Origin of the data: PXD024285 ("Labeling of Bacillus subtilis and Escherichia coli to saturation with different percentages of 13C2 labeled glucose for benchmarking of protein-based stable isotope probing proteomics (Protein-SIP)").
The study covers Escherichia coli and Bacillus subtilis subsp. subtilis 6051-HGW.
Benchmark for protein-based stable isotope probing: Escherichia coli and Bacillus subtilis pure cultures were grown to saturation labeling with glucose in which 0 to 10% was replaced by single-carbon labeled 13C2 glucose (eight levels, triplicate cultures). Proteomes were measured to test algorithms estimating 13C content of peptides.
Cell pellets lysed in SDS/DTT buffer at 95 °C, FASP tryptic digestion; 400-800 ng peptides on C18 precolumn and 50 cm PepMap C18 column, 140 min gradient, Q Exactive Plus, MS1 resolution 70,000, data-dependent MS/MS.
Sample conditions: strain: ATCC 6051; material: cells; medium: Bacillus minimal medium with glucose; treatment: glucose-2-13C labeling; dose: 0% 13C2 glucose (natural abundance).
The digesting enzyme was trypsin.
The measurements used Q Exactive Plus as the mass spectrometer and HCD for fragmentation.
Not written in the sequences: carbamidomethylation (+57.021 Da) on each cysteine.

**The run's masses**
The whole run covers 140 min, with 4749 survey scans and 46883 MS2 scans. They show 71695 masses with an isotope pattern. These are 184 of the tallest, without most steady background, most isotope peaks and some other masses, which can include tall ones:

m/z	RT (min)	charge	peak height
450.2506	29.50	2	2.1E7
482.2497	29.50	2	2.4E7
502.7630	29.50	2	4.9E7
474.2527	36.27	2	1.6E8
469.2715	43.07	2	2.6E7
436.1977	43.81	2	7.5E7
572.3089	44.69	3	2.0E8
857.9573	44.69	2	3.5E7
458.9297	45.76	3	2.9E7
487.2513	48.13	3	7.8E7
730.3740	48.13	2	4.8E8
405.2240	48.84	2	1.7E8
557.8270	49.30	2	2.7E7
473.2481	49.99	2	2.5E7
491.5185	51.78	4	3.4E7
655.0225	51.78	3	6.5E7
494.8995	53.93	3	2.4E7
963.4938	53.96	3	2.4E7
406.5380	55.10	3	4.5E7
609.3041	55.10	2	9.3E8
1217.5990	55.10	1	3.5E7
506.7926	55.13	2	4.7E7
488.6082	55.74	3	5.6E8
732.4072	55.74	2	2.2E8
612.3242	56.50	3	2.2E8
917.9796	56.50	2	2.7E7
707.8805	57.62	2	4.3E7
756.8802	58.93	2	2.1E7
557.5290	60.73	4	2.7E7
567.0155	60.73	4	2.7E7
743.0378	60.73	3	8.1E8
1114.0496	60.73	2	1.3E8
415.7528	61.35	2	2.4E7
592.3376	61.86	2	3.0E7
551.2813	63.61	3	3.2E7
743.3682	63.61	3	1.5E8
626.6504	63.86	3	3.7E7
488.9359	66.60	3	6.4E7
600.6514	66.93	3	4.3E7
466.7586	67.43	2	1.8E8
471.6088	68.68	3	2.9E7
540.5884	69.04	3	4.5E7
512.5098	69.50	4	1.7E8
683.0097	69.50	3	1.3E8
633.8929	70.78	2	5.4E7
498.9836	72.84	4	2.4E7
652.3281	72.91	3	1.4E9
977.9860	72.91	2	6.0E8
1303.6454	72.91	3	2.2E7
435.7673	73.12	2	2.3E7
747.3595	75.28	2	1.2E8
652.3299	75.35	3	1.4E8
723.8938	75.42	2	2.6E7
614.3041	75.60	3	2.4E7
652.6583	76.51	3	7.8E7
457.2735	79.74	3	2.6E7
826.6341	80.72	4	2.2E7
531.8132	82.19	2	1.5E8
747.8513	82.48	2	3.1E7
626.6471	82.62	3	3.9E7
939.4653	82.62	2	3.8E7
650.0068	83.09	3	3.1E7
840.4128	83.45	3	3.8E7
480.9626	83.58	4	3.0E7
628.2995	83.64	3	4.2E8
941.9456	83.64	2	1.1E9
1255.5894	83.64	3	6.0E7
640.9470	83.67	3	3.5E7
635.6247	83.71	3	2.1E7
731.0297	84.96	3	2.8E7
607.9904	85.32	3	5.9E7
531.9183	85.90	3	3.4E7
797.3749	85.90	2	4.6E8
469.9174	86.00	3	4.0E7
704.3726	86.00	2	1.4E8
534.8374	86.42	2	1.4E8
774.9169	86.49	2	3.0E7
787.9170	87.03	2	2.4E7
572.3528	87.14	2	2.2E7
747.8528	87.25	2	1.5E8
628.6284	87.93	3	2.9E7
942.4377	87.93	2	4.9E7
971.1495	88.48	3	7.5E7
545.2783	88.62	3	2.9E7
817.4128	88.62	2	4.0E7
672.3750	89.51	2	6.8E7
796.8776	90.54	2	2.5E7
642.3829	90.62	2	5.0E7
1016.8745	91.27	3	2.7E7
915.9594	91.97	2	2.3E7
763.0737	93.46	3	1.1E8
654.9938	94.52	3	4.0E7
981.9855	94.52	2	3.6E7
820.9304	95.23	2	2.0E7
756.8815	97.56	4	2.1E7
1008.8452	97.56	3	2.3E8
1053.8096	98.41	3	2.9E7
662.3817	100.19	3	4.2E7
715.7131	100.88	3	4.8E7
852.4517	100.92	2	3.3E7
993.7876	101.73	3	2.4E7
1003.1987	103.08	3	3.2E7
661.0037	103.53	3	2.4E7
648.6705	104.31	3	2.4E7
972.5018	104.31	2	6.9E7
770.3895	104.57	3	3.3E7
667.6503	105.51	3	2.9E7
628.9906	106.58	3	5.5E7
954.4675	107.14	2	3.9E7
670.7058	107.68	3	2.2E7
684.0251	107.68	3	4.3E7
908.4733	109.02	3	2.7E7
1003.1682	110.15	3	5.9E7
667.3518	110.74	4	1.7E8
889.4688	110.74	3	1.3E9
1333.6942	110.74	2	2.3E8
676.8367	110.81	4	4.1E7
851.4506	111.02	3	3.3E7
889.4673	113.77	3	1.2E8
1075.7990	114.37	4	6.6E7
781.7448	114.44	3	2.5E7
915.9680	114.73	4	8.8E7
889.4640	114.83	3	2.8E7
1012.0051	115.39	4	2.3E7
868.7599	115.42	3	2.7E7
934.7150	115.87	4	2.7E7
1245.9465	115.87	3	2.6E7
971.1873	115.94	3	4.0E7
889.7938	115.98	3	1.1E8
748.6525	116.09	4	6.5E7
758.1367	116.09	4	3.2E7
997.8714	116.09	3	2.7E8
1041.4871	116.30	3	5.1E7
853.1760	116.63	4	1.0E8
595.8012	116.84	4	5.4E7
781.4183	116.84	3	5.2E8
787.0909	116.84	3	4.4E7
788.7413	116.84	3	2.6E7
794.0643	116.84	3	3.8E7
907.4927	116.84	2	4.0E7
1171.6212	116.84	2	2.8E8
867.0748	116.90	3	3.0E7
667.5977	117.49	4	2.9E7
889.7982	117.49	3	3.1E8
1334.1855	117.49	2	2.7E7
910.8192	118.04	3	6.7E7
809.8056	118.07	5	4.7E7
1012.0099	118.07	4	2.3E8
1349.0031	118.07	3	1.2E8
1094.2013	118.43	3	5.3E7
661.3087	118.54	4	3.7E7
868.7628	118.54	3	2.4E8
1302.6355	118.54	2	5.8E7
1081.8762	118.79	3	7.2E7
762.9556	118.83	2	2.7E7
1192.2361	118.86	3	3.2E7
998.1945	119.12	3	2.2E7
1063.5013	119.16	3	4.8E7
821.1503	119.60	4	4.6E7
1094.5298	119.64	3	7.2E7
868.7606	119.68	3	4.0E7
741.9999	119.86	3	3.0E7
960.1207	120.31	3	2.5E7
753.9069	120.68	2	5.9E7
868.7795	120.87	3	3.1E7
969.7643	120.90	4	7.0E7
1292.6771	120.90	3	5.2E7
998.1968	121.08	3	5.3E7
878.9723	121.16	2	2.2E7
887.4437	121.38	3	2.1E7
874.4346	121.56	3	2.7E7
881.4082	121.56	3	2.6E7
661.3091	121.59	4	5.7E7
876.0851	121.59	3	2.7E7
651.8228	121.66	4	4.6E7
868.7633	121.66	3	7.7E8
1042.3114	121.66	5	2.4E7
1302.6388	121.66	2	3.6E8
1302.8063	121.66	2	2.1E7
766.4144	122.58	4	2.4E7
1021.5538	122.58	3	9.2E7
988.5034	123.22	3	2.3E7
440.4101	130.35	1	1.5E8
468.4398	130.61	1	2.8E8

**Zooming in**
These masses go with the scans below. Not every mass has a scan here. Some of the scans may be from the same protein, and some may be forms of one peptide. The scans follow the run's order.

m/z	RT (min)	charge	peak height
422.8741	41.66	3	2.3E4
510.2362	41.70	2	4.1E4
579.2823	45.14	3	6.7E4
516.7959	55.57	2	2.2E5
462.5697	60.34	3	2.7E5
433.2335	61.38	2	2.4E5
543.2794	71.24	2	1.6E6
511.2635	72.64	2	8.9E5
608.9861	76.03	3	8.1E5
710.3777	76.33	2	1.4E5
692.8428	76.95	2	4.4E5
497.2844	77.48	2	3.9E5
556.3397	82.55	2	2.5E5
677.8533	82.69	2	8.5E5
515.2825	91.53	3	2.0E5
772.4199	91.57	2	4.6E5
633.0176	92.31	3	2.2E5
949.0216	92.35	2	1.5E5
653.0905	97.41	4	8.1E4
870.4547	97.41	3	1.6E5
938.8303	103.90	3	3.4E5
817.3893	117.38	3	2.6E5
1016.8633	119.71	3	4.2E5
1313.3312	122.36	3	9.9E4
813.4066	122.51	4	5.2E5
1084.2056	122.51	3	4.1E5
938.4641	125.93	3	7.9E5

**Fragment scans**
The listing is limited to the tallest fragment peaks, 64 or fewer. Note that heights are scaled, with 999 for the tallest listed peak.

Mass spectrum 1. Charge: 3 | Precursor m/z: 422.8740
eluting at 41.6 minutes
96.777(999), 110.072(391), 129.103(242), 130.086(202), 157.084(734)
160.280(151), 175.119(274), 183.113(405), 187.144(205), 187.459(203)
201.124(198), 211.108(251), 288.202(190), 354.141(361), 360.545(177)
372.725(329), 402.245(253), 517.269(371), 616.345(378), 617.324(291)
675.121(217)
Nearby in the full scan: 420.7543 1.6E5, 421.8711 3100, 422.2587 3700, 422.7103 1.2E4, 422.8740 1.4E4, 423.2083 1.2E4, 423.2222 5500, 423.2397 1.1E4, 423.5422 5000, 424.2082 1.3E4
Candidate: HTDPAEVDNIR - 99%
Fragment assignments: 110.072 = H immonium, 616.345 = y5, 517.269 = y4, 354.141 = b3, 175.119 = y1, 402.245 = y3, 288.202 = y2

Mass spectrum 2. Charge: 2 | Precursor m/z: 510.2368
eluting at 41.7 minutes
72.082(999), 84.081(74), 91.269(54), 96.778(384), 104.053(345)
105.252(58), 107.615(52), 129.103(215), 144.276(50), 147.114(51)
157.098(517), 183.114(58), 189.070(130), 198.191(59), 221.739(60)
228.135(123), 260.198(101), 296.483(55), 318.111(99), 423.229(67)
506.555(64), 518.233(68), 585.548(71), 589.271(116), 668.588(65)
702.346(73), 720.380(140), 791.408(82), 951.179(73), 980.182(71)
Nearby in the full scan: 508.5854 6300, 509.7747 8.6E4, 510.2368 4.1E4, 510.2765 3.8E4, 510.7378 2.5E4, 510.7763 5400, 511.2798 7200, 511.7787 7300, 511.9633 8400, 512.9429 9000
Candidate: MGELANCPK - 99%
Fragment assignments: 104.053 = M immonium, 129.103 = y1-18, 189.070 = b2, 589.271 = y5, 318.111 = b3, 84.081 = K-17 immonium, 518.233 = y4, 147.114 = y1

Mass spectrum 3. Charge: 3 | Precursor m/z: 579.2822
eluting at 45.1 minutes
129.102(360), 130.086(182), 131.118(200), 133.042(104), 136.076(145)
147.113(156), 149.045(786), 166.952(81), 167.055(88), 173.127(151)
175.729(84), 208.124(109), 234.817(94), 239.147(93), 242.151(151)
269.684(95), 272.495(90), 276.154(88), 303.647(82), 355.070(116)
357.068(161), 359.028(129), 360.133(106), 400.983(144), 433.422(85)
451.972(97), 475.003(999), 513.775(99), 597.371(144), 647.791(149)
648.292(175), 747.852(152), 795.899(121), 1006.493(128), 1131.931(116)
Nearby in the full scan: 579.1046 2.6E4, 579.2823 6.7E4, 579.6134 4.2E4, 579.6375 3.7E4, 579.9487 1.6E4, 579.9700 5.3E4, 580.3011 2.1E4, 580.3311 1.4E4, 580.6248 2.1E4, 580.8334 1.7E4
Candidate: LQTVCQACIKEEEK - 90%
Fragment assignments: 129.102 = y1-18, 130.086 = y1-17, 648.292 = y10^2 M+1, 147.113 = y1, 747.852 = y12^2, 242.151 = b2, 647.791 = y10^2, 1006.493 = y8, 133.042 = C(cam) immonium, 276.154 = y2

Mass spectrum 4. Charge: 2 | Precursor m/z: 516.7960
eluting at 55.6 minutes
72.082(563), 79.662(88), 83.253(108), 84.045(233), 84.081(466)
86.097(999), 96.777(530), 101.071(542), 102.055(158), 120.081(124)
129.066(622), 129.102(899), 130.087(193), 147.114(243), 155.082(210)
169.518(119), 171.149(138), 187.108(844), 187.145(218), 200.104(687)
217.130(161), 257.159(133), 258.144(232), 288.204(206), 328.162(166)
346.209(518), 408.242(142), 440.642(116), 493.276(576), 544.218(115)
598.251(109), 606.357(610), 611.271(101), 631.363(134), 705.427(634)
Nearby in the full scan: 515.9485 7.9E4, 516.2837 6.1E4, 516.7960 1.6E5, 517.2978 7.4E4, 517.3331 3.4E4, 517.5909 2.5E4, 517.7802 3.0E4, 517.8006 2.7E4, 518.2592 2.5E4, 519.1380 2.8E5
Candidate: AGAQVIFAQK - 99%
Fragment assignments: 86.097 = L/I immonium, 129.102 = y1-18, 200.104 = b3, 705.427 = y6, 129.066 = b2, 606.357 = y5, 493.276 = y4, 72.082 = V immonium, 101.071 = a2, 346.209 = y3, 84.081 = K-17 immonium, 147.114 = y1, 84.045 = Q-17 immonium, 258.144 = y2-17, 130.087 = y1-17, 328.162 = b4, 257.159 = y2-18, 120.081 = F immonium

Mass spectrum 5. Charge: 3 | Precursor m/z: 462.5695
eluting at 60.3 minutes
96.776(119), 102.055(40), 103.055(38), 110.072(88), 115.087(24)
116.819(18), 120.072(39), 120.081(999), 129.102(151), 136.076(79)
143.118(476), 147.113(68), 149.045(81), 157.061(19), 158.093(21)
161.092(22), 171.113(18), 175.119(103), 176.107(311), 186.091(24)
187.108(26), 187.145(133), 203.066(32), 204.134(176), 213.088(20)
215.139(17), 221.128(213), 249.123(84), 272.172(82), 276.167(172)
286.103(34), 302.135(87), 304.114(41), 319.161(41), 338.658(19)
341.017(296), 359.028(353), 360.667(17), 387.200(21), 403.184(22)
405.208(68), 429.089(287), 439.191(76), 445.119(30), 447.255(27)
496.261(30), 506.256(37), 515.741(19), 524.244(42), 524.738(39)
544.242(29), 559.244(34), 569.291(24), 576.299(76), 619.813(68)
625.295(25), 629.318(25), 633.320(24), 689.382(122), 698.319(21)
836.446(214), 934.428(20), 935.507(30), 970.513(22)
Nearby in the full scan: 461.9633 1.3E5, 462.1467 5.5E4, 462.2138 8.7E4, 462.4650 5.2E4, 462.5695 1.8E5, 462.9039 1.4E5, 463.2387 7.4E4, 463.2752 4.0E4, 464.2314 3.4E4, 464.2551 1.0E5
Candidate: FTSDVFLEKDGK - 99%
Fragment assignments: 120.081 = F immonium, 836.446 = y7, 221.128 = a2, 204.134 = y2, 129.102 = y1-18, 689.382 = y6, 302.135 = y3-17, 249.123 = b2, 576.299 = y5, 147.113 = y1, 619.813 = y11^2, 304.114 = int TSD, 319.161 = y3, 102.055 = E immonium, 286.103 = int TSD-18, 935.507 = y8, 447.255 = y4, 187.108 = y2-17, 569.291 = y10^2, 403.184 = int TSDV

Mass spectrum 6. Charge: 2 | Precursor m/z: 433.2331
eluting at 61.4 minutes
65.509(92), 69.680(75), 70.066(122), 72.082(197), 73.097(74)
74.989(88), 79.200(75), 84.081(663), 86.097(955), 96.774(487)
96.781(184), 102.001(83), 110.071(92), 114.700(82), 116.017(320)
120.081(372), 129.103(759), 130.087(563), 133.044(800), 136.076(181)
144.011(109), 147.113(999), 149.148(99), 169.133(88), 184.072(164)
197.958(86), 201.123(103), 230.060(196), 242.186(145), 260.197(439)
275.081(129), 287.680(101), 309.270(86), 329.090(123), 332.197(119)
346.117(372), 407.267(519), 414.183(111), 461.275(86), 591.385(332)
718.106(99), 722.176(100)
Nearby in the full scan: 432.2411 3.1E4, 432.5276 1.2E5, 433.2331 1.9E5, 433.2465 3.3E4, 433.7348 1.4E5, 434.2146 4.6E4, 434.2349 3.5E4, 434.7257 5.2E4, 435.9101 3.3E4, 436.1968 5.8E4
Candidate: CNALFLK - 98%
Fragment assignments: 147.113 = y1, 86.097 = L/I immonium, 133.044 = a1, 129.103 = y1-18, 84.081 = K-17 immonium, 130.087 = y1-17, 407.267 = y3, 260.197 = y2, 120.081 = F immonium, 346.117 = b3, 591.385 = y5, 242.186 = y2-18, 275.081 = b2, 329.090 = b3-17, 332.197 = int ALF, 287.680 = y5-17^2

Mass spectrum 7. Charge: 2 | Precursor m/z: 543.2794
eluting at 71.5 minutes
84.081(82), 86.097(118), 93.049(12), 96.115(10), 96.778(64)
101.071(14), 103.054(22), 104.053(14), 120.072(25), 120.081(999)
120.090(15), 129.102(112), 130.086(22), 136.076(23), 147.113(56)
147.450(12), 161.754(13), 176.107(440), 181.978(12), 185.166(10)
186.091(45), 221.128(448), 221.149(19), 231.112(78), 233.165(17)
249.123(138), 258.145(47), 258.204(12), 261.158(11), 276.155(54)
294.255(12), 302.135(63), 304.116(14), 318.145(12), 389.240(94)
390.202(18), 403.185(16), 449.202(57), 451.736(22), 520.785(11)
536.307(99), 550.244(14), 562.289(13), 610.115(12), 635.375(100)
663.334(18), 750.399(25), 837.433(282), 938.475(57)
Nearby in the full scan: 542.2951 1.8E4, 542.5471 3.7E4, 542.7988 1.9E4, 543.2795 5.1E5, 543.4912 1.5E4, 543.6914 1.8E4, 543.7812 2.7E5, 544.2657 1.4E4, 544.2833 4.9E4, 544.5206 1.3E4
Compared with scan 5, the neutral mass is about 300.14 Da lighter. Recurring here: scan 5's b2 and y1. Shifted by that mass: scan 5's y5 to 276.155 (y2 here), y6 to 389.240 (y3 here), y7 to 536.307 (y4 here), y8 to 635.375 (y5 here).
Candidate: FTSDVFLEK - 99%
Fragment assignments: 120.081 = F immonium, 221.128 = a2, 837.433 = y7, 249.123 = b2, 86.097 = L/I immonium, 129.102 = y1-18, 635.375 = y5, 536.307 = y4, 389.240 = y3, 84.081 = K-17 immonium, 231.112 = b2-18, 302.135 = int SDV, 938.475 = y8, 449.202 = int SDVF, 147.113 = y1, 276.155 = y2, 258.145 = y2-18, 750.399 = y6, 130.086 = y1-17, 390.202 = int FLE, 233.165 = int FL-28, 403.185 = int TSDV, 550.244 = b5, 318.145 = b3-18, 261.158 = int FL

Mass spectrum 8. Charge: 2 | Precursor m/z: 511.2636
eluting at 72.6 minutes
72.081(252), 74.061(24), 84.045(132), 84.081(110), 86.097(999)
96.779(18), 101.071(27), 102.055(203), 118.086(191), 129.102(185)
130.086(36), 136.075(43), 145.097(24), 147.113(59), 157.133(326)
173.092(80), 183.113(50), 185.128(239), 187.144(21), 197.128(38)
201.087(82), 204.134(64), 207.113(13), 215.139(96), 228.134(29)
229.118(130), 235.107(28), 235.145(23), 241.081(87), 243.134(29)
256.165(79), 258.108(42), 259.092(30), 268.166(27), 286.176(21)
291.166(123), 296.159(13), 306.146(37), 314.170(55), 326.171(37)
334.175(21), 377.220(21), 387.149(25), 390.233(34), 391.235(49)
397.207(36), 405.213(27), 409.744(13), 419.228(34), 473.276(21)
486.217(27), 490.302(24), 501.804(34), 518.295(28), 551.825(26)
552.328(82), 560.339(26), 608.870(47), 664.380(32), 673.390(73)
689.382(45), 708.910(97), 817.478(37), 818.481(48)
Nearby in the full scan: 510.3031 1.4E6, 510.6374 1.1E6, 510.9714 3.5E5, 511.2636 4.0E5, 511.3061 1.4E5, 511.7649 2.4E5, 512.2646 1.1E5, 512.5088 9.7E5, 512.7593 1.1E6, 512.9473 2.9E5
Candidate: LAAYVQEEV - 98%
Fragment assignments: 86.097 = L/I immonium, 157.133 = a2, 72.081 = V immonium, 185.128 = b2, 102.055 = E immonium, 118.086 = y1, 84.045 = E-18 immonium, 229.118 = y2-18, 241.081 = int EE-18, 256.165 = b3, 391.235 = a4, 136.075 = Y immonium, 258.108 = int QE, 306.146 = int AAY, 419.228 = b4, 259.092 = int EE, 228.134 = int VQ, 235.107 = int AY, 518.295 = b5, 101.071 = Q immonium, 405.213 = int AAYV, 486.217 = y4-18, 387.149 = int QEE, 490.302 = a5, 334.175 = int AYV, 207.113 = int AY-28
Likely interfering peptide: LAELTALKEGLVSGK/3 at m/z 510.30, with 147.113 = y1, 204.134 = y2, 291.166 = y3, 314.170 = b3, 390.233 = y4, 560.339 = y6, 689.382 = y7, 817.478 = y8

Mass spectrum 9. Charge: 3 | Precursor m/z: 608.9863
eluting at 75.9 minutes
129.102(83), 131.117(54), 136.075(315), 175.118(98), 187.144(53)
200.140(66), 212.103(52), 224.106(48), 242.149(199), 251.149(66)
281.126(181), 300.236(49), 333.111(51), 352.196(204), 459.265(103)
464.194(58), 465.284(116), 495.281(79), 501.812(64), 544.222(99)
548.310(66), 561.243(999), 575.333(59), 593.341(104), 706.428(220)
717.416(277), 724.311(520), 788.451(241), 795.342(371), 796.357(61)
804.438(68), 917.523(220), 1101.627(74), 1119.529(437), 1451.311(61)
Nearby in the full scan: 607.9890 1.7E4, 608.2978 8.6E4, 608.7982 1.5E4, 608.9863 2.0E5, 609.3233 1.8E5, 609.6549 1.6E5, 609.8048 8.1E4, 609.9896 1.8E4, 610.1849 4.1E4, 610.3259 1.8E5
Candidate: IQITHLPNLAYPCER - 99%
Fragment assignments: 561.243 = y4, 724.311 = y5, 1119.529 = y9, 795.342 = y6, 136.075 = Y immonium, 917.523 = b8, 706.428 = b6, 352.196 = int ITH, 242.149 = b2, 281.126 = y4^2, 465.284 = int ITHL, 593.341 = b5, 459.265 = b8^2, 544.222 = y4-17, 175.118 = y1, 1101.627 = b10, 251.149 = int HL, 575.333 = b5-18, 464.194 = y3, 212.103 = int PN

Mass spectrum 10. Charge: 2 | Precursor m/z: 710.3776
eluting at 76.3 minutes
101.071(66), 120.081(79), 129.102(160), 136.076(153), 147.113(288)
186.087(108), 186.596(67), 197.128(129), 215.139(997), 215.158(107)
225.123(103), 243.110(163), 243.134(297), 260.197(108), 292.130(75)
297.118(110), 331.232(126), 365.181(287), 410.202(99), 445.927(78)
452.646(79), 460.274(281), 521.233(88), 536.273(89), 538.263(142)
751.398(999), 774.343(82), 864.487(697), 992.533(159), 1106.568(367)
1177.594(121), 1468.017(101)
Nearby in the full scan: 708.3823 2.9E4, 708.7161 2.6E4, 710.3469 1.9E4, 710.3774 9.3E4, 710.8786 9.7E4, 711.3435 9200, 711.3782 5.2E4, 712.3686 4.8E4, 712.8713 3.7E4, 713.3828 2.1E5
Candidate: ELANQIYQEALK - 99%
Fragment assignments: 751.398 = y6, 215.139 = a2, 864.487 = y7, 1106.568 = y9, 243.134 = b2, 147.113 = y1, 460.274 = y4, 243.110 = int NQ, 129.102 = y1-18, 992.533 = y8, 136.076 = Y immonium, 538.263 = b5-18, 331.232 = y3, 260.197 = y2, 186.087 = int AN, 225.123 = b2-18, 410.202 = b4-18, 292.130 = int YQ, 101.071 = Q immonium

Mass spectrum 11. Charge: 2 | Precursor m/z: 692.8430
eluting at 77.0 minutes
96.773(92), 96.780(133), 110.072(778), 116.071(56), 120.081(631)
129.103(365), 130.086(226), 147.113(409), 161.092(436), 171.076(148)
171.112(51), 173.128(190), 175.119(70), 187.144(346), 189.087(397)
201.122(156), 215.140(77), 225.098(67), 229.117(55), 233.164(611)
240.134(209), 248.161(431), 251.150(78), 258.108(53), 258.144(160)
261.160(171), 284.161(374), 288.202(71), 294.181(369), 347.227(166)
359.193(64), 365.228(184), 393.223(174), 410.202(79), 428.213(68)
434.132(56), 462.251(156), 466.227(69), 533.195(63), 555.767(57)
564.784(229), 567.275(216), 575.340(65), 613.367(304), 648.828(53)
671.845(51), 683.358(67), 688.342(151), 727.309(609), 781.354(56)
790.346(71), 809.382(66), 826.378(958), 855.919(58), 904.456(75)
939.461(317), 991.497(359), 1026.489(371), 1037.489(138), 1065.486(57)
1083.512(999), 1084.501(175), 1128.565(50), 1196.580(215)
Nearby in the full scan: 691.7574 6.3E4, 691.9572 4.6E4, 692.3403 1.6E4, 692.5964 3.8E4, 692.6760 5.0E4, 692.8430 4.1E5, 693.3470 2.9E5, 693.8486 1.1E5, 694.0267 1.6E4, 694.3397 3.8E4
Candidate: TSLGSIVCTGDFK - 99%
Fragment assignments: 1083.512 = y10, 826.378 = y7, 120.081 = F immonium, 727.309 = y6, 161.092 = a2, 147.113 = y1, 189.087 = b2, 284.161 = b3-18, 1026.489 = y9, 294.181 = y2, 129.103 = y1-18, 939.461 = y8, 130.086 = y1-17, 567.275 = y5, 1196.580 = y11, 240.134 = int SLG-18, 173.128 = int SL-28, 258.144 = int SLG, 201.122 = int SL, 171.076 = b2-18, 466.227 = y4, 428.213 = b5-18, 359.193 = b4, 1065.486 = y10-18, 434.132 = int CTGD, 171.112 = int LG

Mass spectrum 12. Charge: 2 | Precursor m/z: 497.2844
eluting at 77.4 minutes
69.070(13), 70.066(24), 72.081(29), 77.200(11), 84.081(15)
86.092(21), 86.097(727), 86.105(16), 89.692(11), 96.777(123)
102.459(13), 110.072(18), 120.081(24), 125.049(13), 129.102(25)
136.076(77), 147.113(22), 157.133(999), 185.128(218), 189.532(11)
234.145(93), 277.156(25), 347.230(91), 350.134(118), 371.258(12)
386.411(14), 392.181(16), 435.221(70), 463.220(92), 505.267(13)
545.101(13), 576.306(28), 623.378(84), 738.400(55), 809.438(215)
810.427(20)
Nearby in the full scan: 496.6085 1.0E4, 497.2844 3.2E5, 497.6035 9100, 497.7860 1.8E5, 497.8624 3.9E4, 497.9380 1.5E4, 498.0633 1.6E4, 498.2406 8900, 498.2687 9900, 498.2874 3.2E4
Candidate: AIADYLLSK - 99%
Fragment assignments: 157.133 = a2, 86.097 = L/I immonium, 185.128 = b2, 809.438 = y7, 350.134 = int ADY, 234.145 = y2, 463.220 = int IADY, 347.230 = y3, 623.378 = y5, 136.076 = Y immonium, 738.400 = y6, 129.102 = y1-18, 277.156 = int YL, 147.113 = y1, 392.181 = int DYL, 84.081 = K-17 immonium, 505.267 = int DYLL

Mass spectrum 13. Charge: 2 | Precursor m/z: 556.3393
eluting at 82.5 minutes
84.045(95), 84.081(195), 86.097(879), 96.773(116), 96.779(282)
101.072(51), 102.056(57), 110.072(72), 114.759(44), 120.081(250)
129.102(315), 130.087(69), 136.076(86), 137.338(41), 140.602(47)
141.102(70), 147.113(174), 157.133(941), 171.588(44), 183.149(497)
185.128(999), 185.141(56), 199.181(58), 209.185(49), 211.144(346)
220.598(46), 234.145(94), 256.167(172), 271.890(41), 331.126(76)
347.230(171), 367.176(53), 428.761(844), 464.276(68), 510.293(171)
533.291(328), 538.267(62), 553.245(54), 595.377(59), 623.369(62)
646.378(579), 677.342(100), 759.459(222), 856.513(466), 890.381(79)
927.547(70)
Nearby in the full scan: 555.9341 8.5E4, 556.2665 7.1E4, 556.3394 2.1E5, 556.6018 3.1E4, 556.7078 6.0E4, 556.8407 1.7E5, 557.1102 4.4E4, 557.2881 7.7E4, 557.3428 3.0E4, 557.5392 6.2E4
Candidate: ALAPILGEISK - 99%
Fragment assignments: 185.128 = b2, 157.133 = a2, 86.097 = L/I immonium, 428.761 = y8^2, 646.378 = y6, 183.149 = int PI-28, 856.513 = y8, 211.144 = int PI, 533.291 = y5, 129.102 = y1-18, 759.459 = y7, 84.081 = K-17 immonium, 147.113 = y1, 256.167 = b3, 510.293 = int PILGE, 347.230 = y3, 84.045 = E-18 immonium, 234.145 = y2, 927.547 = y9, 130.087 = y1-17, 464.276 = y9^2, 102.056 = E immonium

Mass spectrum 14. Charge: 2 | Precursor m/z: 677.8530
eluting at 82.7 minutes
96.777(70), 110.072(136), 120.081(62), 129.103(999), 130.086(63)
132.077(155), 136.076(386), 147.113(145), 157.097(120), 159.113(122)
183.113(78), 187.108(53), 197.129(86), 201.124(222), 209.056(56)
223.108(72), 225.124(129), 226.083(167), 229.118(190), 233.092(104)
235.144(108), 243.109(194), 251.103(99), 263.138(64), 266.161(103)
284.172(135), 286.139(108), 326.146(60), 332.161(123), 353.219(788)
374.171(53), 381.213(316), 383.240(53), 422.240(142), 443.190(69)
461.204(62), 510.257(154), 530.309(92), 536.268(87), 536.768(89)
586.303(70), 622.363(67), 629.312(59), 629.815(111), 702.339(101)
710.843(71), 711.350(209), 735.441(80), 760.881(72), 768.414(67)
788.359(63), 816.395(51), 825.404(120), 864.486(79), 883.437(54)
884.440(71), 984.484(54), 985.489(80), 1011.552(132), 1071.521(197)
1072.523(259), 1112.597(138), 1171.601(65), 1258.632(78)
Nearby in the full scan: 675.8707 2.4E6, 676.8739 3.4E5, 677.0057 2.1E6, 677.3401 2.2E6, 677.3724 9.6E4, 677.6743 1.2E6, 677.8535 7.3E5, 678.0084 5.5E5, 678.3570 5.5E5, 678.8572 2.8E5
Candidate: NQTFELTVFQK - 99%
Fragment assignments: 129.103 = y1-18, 243.109 = b2, 226.083 = b2-17, 147.113 = y1, 422.240 = y3, 1112.597 = y9, 1011.552 = y8, 735.441 = y6, 864.486 = y7, 622.363 = y5, 130.086 = y1-17, 120.081 = F immonium, 326.146 = b3-18, 816.395 = b7-18

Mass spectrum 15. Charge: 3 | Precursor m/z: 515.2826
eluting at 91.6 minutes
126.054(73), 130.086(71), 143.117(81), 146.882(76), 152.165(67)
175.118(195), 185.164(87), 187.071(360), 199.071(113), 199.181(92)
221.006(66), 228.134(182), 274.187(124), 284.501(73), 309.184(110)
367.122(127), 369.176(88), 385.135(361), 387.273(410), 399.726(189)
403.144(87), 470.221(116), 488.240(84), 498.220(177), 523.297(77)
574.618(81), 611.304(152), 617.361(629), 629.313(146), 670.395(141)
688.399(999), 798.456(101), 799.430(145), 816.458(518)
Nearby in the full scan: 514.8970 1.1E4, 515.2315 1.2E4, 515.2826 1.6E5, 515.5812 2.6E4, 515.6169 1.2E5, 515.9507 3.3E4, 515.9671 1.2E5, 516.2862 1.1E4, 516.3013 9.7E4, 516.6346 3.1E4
Candidate: ESEGLIVQATELVR - 99%
Fragment assignments: 688.399 = y6, 617.361 = y5, 816.458 = y7, 387.273 = y3, 385.135 = b4-18, 187.071 = int EG, 175.118 = y1, 399.726 = y7-18^2, 228.134 = int VQ, 498.220 = b5-18, 611.304 = b6-18, 629.313 = b6, 799.430 = y7-17, 274.187 = y2, 199.071 = b2-18, 309.184 = y5^2, 403.144 = b4

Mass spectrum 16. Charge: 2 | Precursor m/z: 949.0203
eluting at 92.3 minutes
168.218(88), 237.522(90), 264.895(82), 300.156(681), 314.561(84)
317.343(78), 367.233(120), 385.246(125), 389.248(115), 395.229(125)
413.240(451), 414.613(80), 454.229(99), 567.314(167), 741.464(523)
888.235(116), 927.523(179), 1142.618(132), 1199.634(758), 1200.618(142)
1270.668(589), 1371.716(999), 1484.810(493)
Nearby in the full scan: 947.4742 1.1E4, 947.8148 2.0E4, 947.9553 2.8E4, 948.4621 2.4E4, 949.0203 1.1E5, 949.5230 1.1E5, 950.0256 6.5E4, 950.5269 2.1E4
Candidate: EVAIITAGSQGEPLAALTR - 99%
Fragment assignments: 1371.716 = y14, 1199.634 = y12, 300.156 = b3, 1270.668 = y13, 741.464 = y7, 1484.810 = y15, 413.240 = b4, 927.523 = y9, 1142.618 = y11, 395.229 = b4-18, 385.246 = a4, 389.248 = y3

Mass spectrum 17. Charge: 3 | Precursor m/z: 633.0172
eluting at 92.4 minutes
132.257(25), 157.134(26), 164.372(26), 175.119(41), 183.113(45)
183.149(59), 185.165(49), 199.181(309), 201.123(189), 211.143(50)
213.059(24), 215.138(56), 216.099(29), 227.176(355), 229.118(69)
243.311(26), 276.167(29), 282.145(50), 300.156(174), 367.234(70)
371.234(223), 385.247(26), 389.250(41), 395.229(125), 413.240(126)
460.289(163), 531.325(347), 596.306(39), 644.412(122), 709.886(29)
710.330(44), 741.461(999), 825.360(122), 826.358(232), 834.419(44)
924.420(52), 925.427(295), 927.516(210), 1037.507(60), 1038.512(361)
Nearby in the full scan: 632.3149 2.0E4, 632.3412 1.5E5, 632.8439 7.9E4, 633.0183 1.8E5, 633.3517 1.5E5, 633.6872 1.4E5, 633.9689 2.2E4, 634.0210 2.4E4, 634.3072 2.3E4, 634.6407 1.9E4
The same neutral mass as scan 16, in a different charge state and at about the same time. The peaks in common include scan 16's b3, b4, y3, y7 and y9.
Candidate: EVAIITAGSQGEPLAALTR - 99%
Fragment assignments: 741.461 = y7, 531.325 = y5, 371.234 = y7^2, 927.516 = y9, 201.123 = a2, 300.156 = b3, 460.289 = y4, 413.240 = b4, 395.229 = b4-18, 644.412 = y6, 229.118 = b2, 183.149 = int PL-28, 215.138 = int IT, 211.143 = int PL, 282.145 = b3-18, 175.119 = y1, 389.250 = y3, 276.167 = y2, 216.099 = int SQ, 385.247 = a4
Likely interfering peptide: ILIVDDAAFMR/2 at m/z 632.34, with 227.176 = b2, 710.330 = y6, 825.360 = y7, 924.420 = y8, 1037.507 = y9

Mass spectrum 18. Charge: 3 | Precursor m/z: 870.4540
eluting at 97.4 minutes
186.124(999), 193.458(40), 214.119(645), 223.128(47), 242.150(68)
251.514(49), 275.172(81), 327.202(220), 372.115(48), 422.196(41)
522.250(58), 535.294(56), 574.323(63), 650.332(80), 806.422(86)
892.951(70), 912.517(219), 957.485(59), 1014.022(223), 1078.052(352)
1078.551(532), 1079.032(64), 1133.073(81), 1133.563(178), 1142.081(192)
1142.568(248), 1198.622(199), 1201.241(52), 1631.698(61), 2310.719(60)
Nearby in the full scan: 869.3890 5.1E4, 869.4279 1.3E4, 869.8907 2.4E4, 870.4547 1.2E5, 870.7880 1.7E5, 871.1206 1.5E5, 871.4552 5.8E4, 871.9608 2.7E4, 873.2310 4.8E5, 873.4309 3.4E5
Candidate: NVIQGALEDAGSALKDDPLQEAVQK - 90%
Fragment assignments: 186.124 = a2, 214.119 = b2, 1078.551 = y21^2 M+1, 1078.052 = y21^2, 1142.568 = y10, 1014.022 = y19^2, 327.202 = b3, 912.517 = y8, 1198.622 = y23^2, 1142.081 = y22^2, 1133.563 = y22-17^2, 1133.073 = y22-18^2, 275.172 = y2, 892.951 = y17^2, 242.150 = int IQ, 574.323 = y5, 957.485 = y18^2

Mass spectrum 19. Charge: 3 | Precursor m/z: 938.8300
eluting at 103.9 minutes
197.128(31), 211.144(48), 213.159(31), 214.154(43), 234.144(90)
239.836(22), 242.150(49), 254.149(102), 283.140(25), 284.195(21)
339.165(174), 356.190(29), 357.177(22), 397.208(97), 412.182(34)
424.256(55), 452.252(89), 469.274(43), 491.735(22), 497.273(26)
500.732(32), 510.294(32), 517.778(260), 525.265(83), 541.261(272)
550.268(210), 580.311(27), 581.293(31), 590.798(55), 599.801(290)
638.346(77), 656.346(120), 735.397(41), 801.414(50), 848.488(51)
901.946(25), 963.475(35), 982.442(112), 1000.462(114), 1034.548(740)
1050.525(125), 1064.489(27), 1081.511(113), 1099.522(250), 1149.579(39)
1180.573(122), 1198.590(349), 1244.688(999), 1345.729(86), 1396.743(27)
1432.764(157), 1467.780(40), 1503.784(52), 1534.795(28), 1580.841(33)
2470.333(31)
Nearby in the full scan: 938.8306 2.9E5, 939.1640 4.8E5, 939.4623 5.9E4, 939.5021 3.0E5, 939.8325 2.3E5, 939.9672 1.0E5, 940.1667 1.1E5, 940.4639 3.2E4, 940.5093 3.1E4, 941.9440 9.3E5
Candidate: QLNIEEGDTVVIASTPIPGQELIYSK - 99%
Fragment assignments: 1244.688 = y11, 1034.548 = y9, 1198.590 = b11, 517.778 = y9^2, 1099.522 = b10, 339.165 = b3-17, 1432.764 = y13, 1180.573 = b11-18, 1000.462 = b9, 1081.511 = b10-18, 982.442 = b9-18, 397.208 = y3, 234.144 = y2, 452.252 = b4-17, 1345.729 = y12, 525.265 = int PGQEL, 638.346 = int PGQELI, 1503.784 = y14, 242.150 = b2, 211.144 = int PI, 214.154 = a2, 469.274 = b4, 735.397 = y6-17, 412.182 = int PGQE, 510.294 = y4, 213.159 = int VI, 581.293 = b5-17, 356.190 = b3, 580.311 = b5-18, 283.140 = int PGQ, 357.177 = int NIE, 284.195 = int VIA

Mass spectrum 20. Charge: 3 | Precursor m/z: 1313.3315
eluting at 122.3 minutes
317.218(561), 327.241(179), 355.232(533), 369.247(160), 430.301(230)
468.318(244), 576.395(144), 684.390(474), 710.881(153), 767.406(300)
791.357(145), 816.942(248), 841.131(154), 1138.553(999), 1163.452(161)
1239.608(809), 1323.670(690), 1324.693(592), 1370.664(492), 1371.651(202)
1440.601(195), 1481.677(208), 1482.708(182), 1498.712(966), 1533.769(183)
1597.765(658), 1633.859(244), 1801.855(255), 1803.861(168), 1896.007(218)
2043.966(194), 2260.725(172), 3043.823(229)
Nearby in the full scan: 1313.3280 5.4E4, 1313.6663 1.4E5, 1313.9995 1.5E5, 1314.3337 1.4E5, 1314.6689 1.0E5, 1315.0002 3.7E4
Candidate: VGVVITDPALEDNPIVYVNQGFVQMTGYETEEILGK - 90%
Fragment assignments: 1138.553 = y10, 1498.712 = y13, 1239.608 = y11, 1323.670 = b13, 1597.765 = y14, 317.218 = y3, 355.232 = b4, 1370.664 = y12, 684.390 = b7, 1801.855 = y16, 468.318 = b5, 430.301 = y4, 1481.677 = y13-17, 2043.966 = y18, 327.241 = a4, 369.247 = int GVVI

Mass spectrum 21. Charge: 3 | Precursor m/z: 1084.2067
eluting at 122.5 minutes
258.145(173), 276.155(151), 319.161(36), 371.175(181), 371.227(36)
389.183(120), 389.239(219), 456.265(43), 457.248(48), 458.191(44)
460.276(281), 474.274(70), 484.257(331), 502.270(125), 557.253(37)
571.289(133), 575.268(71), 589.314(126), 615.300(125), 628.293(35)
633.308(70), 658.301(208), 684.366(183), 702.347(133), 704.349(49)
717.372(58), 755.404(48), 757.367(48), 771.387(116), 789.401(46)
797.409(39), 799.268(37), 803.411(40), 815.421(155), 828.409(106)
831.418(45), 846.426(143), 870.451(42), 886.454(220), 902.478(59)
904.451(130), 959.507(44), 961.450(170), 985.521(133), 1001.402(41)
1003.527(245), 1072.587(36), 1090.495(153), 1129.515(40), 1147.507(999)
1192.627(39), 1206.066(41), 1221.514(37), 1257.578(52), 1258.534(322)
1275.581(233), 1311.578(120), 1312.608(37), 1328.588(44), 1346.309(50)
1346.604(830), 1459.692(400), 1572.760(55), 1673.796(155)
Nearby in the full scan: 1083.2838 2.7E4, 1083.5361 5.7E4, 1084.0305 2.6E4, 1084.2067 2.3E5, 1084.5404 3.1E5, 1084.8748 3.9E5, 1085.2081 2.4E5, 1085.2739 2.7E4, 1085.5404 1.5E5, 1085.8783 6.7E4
Candidate: SIMGLMSLAVSTGTEVTLIAQGEDEQEALEK - 99%
Fragment assignments: 1147.507 = y10, 1346.604 = y12, 1459.692 = y13, 484.257 = b5-18, 1258.534 = y11-17, 460.276 = y4, 1003.527 = b10, 1275.581 = y11, 886.454 = b9-18, 389.239 = y3, 371.175 = b4-18, 258.145 = y2-18, 961.450 = y8, 815.421 = b8-18, 1673.796 = y15, 1090.495 = y9, 276.155 = y2, 846.426 = y7, 985.521 = b10-18, 904.451 = b9, 589.314 = y5, 502.270 = b5, 615.300 = b6-18, 389.183 = b4, 828.409 = y7-18, 474.274 = a5, 633.308 = b6, 717.372 = y6, 1572.760 = y14, 1257.578 = y11-18, 1328.588 = y12-18, 1129.515 = y10-18, 371.227 = y3-18

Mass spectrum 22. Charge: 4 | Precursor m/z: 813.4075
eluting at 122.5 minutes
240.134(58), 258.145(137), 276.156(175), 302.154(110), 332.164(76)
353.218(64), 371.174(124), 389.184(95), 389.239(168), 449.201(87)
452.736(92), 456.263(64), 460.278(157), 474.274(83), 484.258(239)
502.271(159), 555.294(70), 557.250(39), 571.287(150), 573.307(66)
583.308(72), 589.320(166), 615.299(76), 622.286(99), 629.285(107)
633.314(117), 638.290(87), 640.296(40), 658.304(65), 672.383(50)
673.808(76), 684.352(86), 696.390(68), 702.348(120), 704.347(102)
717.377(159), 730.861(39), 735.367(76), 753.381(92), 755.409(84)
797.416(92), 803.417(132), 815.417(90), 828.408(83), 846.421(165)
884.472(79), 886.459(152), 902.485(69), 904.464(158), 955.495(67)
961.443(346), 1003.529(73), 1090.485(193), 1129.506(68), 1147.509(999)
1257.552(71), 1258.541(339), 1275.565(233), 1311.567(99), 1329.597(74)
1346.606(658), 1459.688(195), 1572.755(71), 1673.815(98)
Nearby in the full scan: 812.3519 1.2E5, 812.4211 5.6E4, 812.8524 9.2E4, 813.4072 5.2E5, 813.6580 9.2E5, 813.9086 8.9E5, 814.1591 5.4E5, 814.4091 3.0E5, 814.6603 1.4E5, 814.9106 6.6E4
The same neutral mass as scan 21, in a different charge state and at about the same time. The peaks in common include that scan's y8, y9, y10, y11, y12, y13, y14 and y15.
Candidate: SIMGLMSLAVSTGTEVTLIAQGEDEQEALEK - 99%
Fragment assignments: 1147.509 = y10, 1346.606 = y12, 961.443 = y8, 1258.541 = y11-17, 484.258 = b5-18, 1275.565 = y11, 1459.688 = y13, 1090.485 = y9, 276.156 = y2, 389.239 = y3, 589.320 = y5, 846.421 = y7, 502.271 = b5, 717.377 = y6, 904.464 = b9, 460.278 = y4, 886.459 = b9-18, 258.145 = y2-18, 371.174 = b4-18, 633.314 = b6, 302.154 = int IMG, 629.285 = y11-18^2, 1673.815 = y15, 389.184 = b4, 815.417 = b8-18, 638.290 = y11^2, 474.274 = a5, 828.408 = y7-18, 332.164 = b3, 615.299 = b6-18, 673.808 = y12^2, 1329.597 = y12-17, 1003.529 = b10, 1257.552 = y11-18, 1572.755 = y14, 1129.506 = y10-18

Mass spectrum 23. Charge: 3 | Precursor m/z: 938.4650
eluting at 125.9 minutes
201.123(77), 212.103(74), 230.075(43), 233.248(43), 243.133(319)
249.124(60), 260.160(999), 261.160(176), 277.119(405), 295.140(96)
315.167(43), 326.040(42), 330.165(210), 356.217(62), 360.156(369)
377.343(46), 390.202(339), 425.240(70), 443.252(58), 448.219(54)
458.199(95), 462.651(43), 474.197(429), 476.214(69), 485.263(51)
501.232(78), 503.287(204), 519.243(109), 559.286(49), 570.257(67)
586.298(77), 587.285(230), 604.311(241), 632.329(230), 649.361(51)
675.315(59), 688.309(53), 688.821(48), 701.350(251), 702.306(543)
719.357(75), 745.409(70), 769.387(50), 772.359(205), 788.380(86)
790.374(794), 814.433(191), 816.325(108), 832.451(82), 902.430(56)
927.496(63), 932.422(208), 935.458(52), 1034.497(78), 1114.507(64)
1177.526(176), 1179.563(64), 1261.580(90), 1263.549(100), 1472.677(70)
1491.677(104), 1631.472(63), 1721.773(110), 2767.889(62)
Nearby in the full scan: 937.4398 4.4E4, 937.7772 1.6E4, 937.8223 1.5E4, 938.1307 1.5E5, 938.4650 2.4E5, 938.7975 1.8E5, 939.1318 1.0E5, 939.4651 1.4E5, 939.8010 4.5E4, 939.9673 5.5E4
Candidate: GEKPNTYPFDNIDMVSIEIFELLQ via the M+1 peak - 90%
Fragment assignments: 260.160 = y2, 790.374 = b7, 702.306 = int PFDNID, 474.197 = int PFDN, 360.156 = int PFD, 390.202 = int EIF, 243.133 = y2-17, 587.285 = int PFDNI, 632.329 = y5-17, 330.165 = int SIE, 772.359 = b7-18, 503.287 = int IEIF, 1721.773 = b15, 519.243 = int EIFE, 1491.677 = b13, 1263.549 = b11, 1034.497 = b9, 745.409 = y6-17, 476.214 = int PNTY, 356.217 = y3-17, 443.252 = int SIEI, 649.361 = y5, 485.263 = y4-17, 688.821 = b12^2, 315.167 = b3

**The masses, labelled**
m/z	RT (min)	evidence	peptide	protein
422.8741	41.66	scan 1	HTDPAEVDNIR	pfyP
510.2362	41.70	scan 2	MGELANCPK	yvyF
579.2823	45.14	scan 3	LQTVCQACIKEEEK	yvyF
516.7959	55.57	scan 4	AGAQVIFAQK	rnjB
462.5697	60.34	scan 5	FTSDVFLEKDGK	crh
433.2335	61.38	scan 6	CNALFLK	yvyF
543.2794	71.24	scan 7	FTSDVFLEK	crh
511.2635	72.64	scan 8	LAAYVQEEV	crh
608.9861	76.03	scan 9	IQITHLPNLAYPCER	yvyF
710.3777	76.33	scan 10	ELANQIYQEALK	cshB
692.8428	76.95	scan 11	TSLGSIVCTGDFK	rnjB
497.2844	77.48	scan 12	AIADYLLSK	ywtE
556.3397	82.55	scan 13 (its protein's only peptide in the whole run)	ALAPILGEISK	yvaP (rests on one peptide)
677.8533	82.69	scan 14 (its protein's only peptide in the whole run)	NQTFELTVFQK	ykuJ (rests on one peptide)
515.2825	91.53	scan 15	ESEGLIVQATELVR	rnjB
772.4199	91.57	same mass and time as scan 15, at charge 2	ESEGLIVQATELVR	rnjB
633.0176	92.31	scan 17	EVAIITAGSQGEPLAALTR	rnjB
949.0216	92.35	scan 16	EVAIITAGSQGEPLAALTR	rnjB
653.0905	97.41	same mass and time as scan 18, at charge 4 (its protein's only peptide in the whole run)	NVIQGALEDAGSALKDDPLQEAVQK	sspJ (rests on one peptide)
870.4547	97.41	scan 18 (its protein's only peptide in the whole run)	NVIQGALEDAGSALKDDPLQEAVQK	sspJ (rests on one peptide)
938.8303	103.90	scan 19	QLNIEEGDTVVIASTPIPGQELIYSK	rnjB
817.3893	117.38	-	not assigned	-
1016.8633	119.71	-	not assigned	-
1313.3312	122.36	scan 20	VGVVITDPALEDNPIVYVNQGFVQMTGYETEEILGK	pfyP
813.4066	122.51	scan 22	SIMGLMSLAVSTGTEVTLIAQGEDEQEALEK	crh
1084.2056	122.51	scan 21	SIMGLMSLAVSTGTEVTLIAQGEDEQEALEK	crh
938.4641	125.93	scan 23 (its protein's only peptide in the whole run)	GEKPNTYPFDNIDMVSIEIFELLQ via the M+1 peak	ykuJ (rests on one peptide)

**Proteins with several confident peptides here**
- Scans 1 and 20: 2 peptides of Blue-light photoreceptor (pfyP, O34627). These scans cover residues 25-60 and 69-79 of its 261 residues.
- Scans 2, 3, 6 and 9: 4 peptides of Uncharacterized protein YvyF (yvyF, P39807). These scans cover residues 1-16, 19-32 and 74-88 of its 139 residues.
- Scans 4, 11, 15, 16, 17 and 19: 5 peptides of Ribonuclease J2 (rnjB, O31760). These scans cover residues 154-166, 293-311, 319-344, 352-361 and 496-509 of its 555 residues.
- Scans 5, 7, 8, 21 and 22: 4 peptides of HPr-like protein Crh (crh, O06976). These scans cover residues 29-40 and 46-85 of its 85 residues.
- Scans 14 and 23: 2 peptides of Uncharacterized protein YkuJ (ykuJ, O34588). These scans cover residues 45-79 of its 79 residues.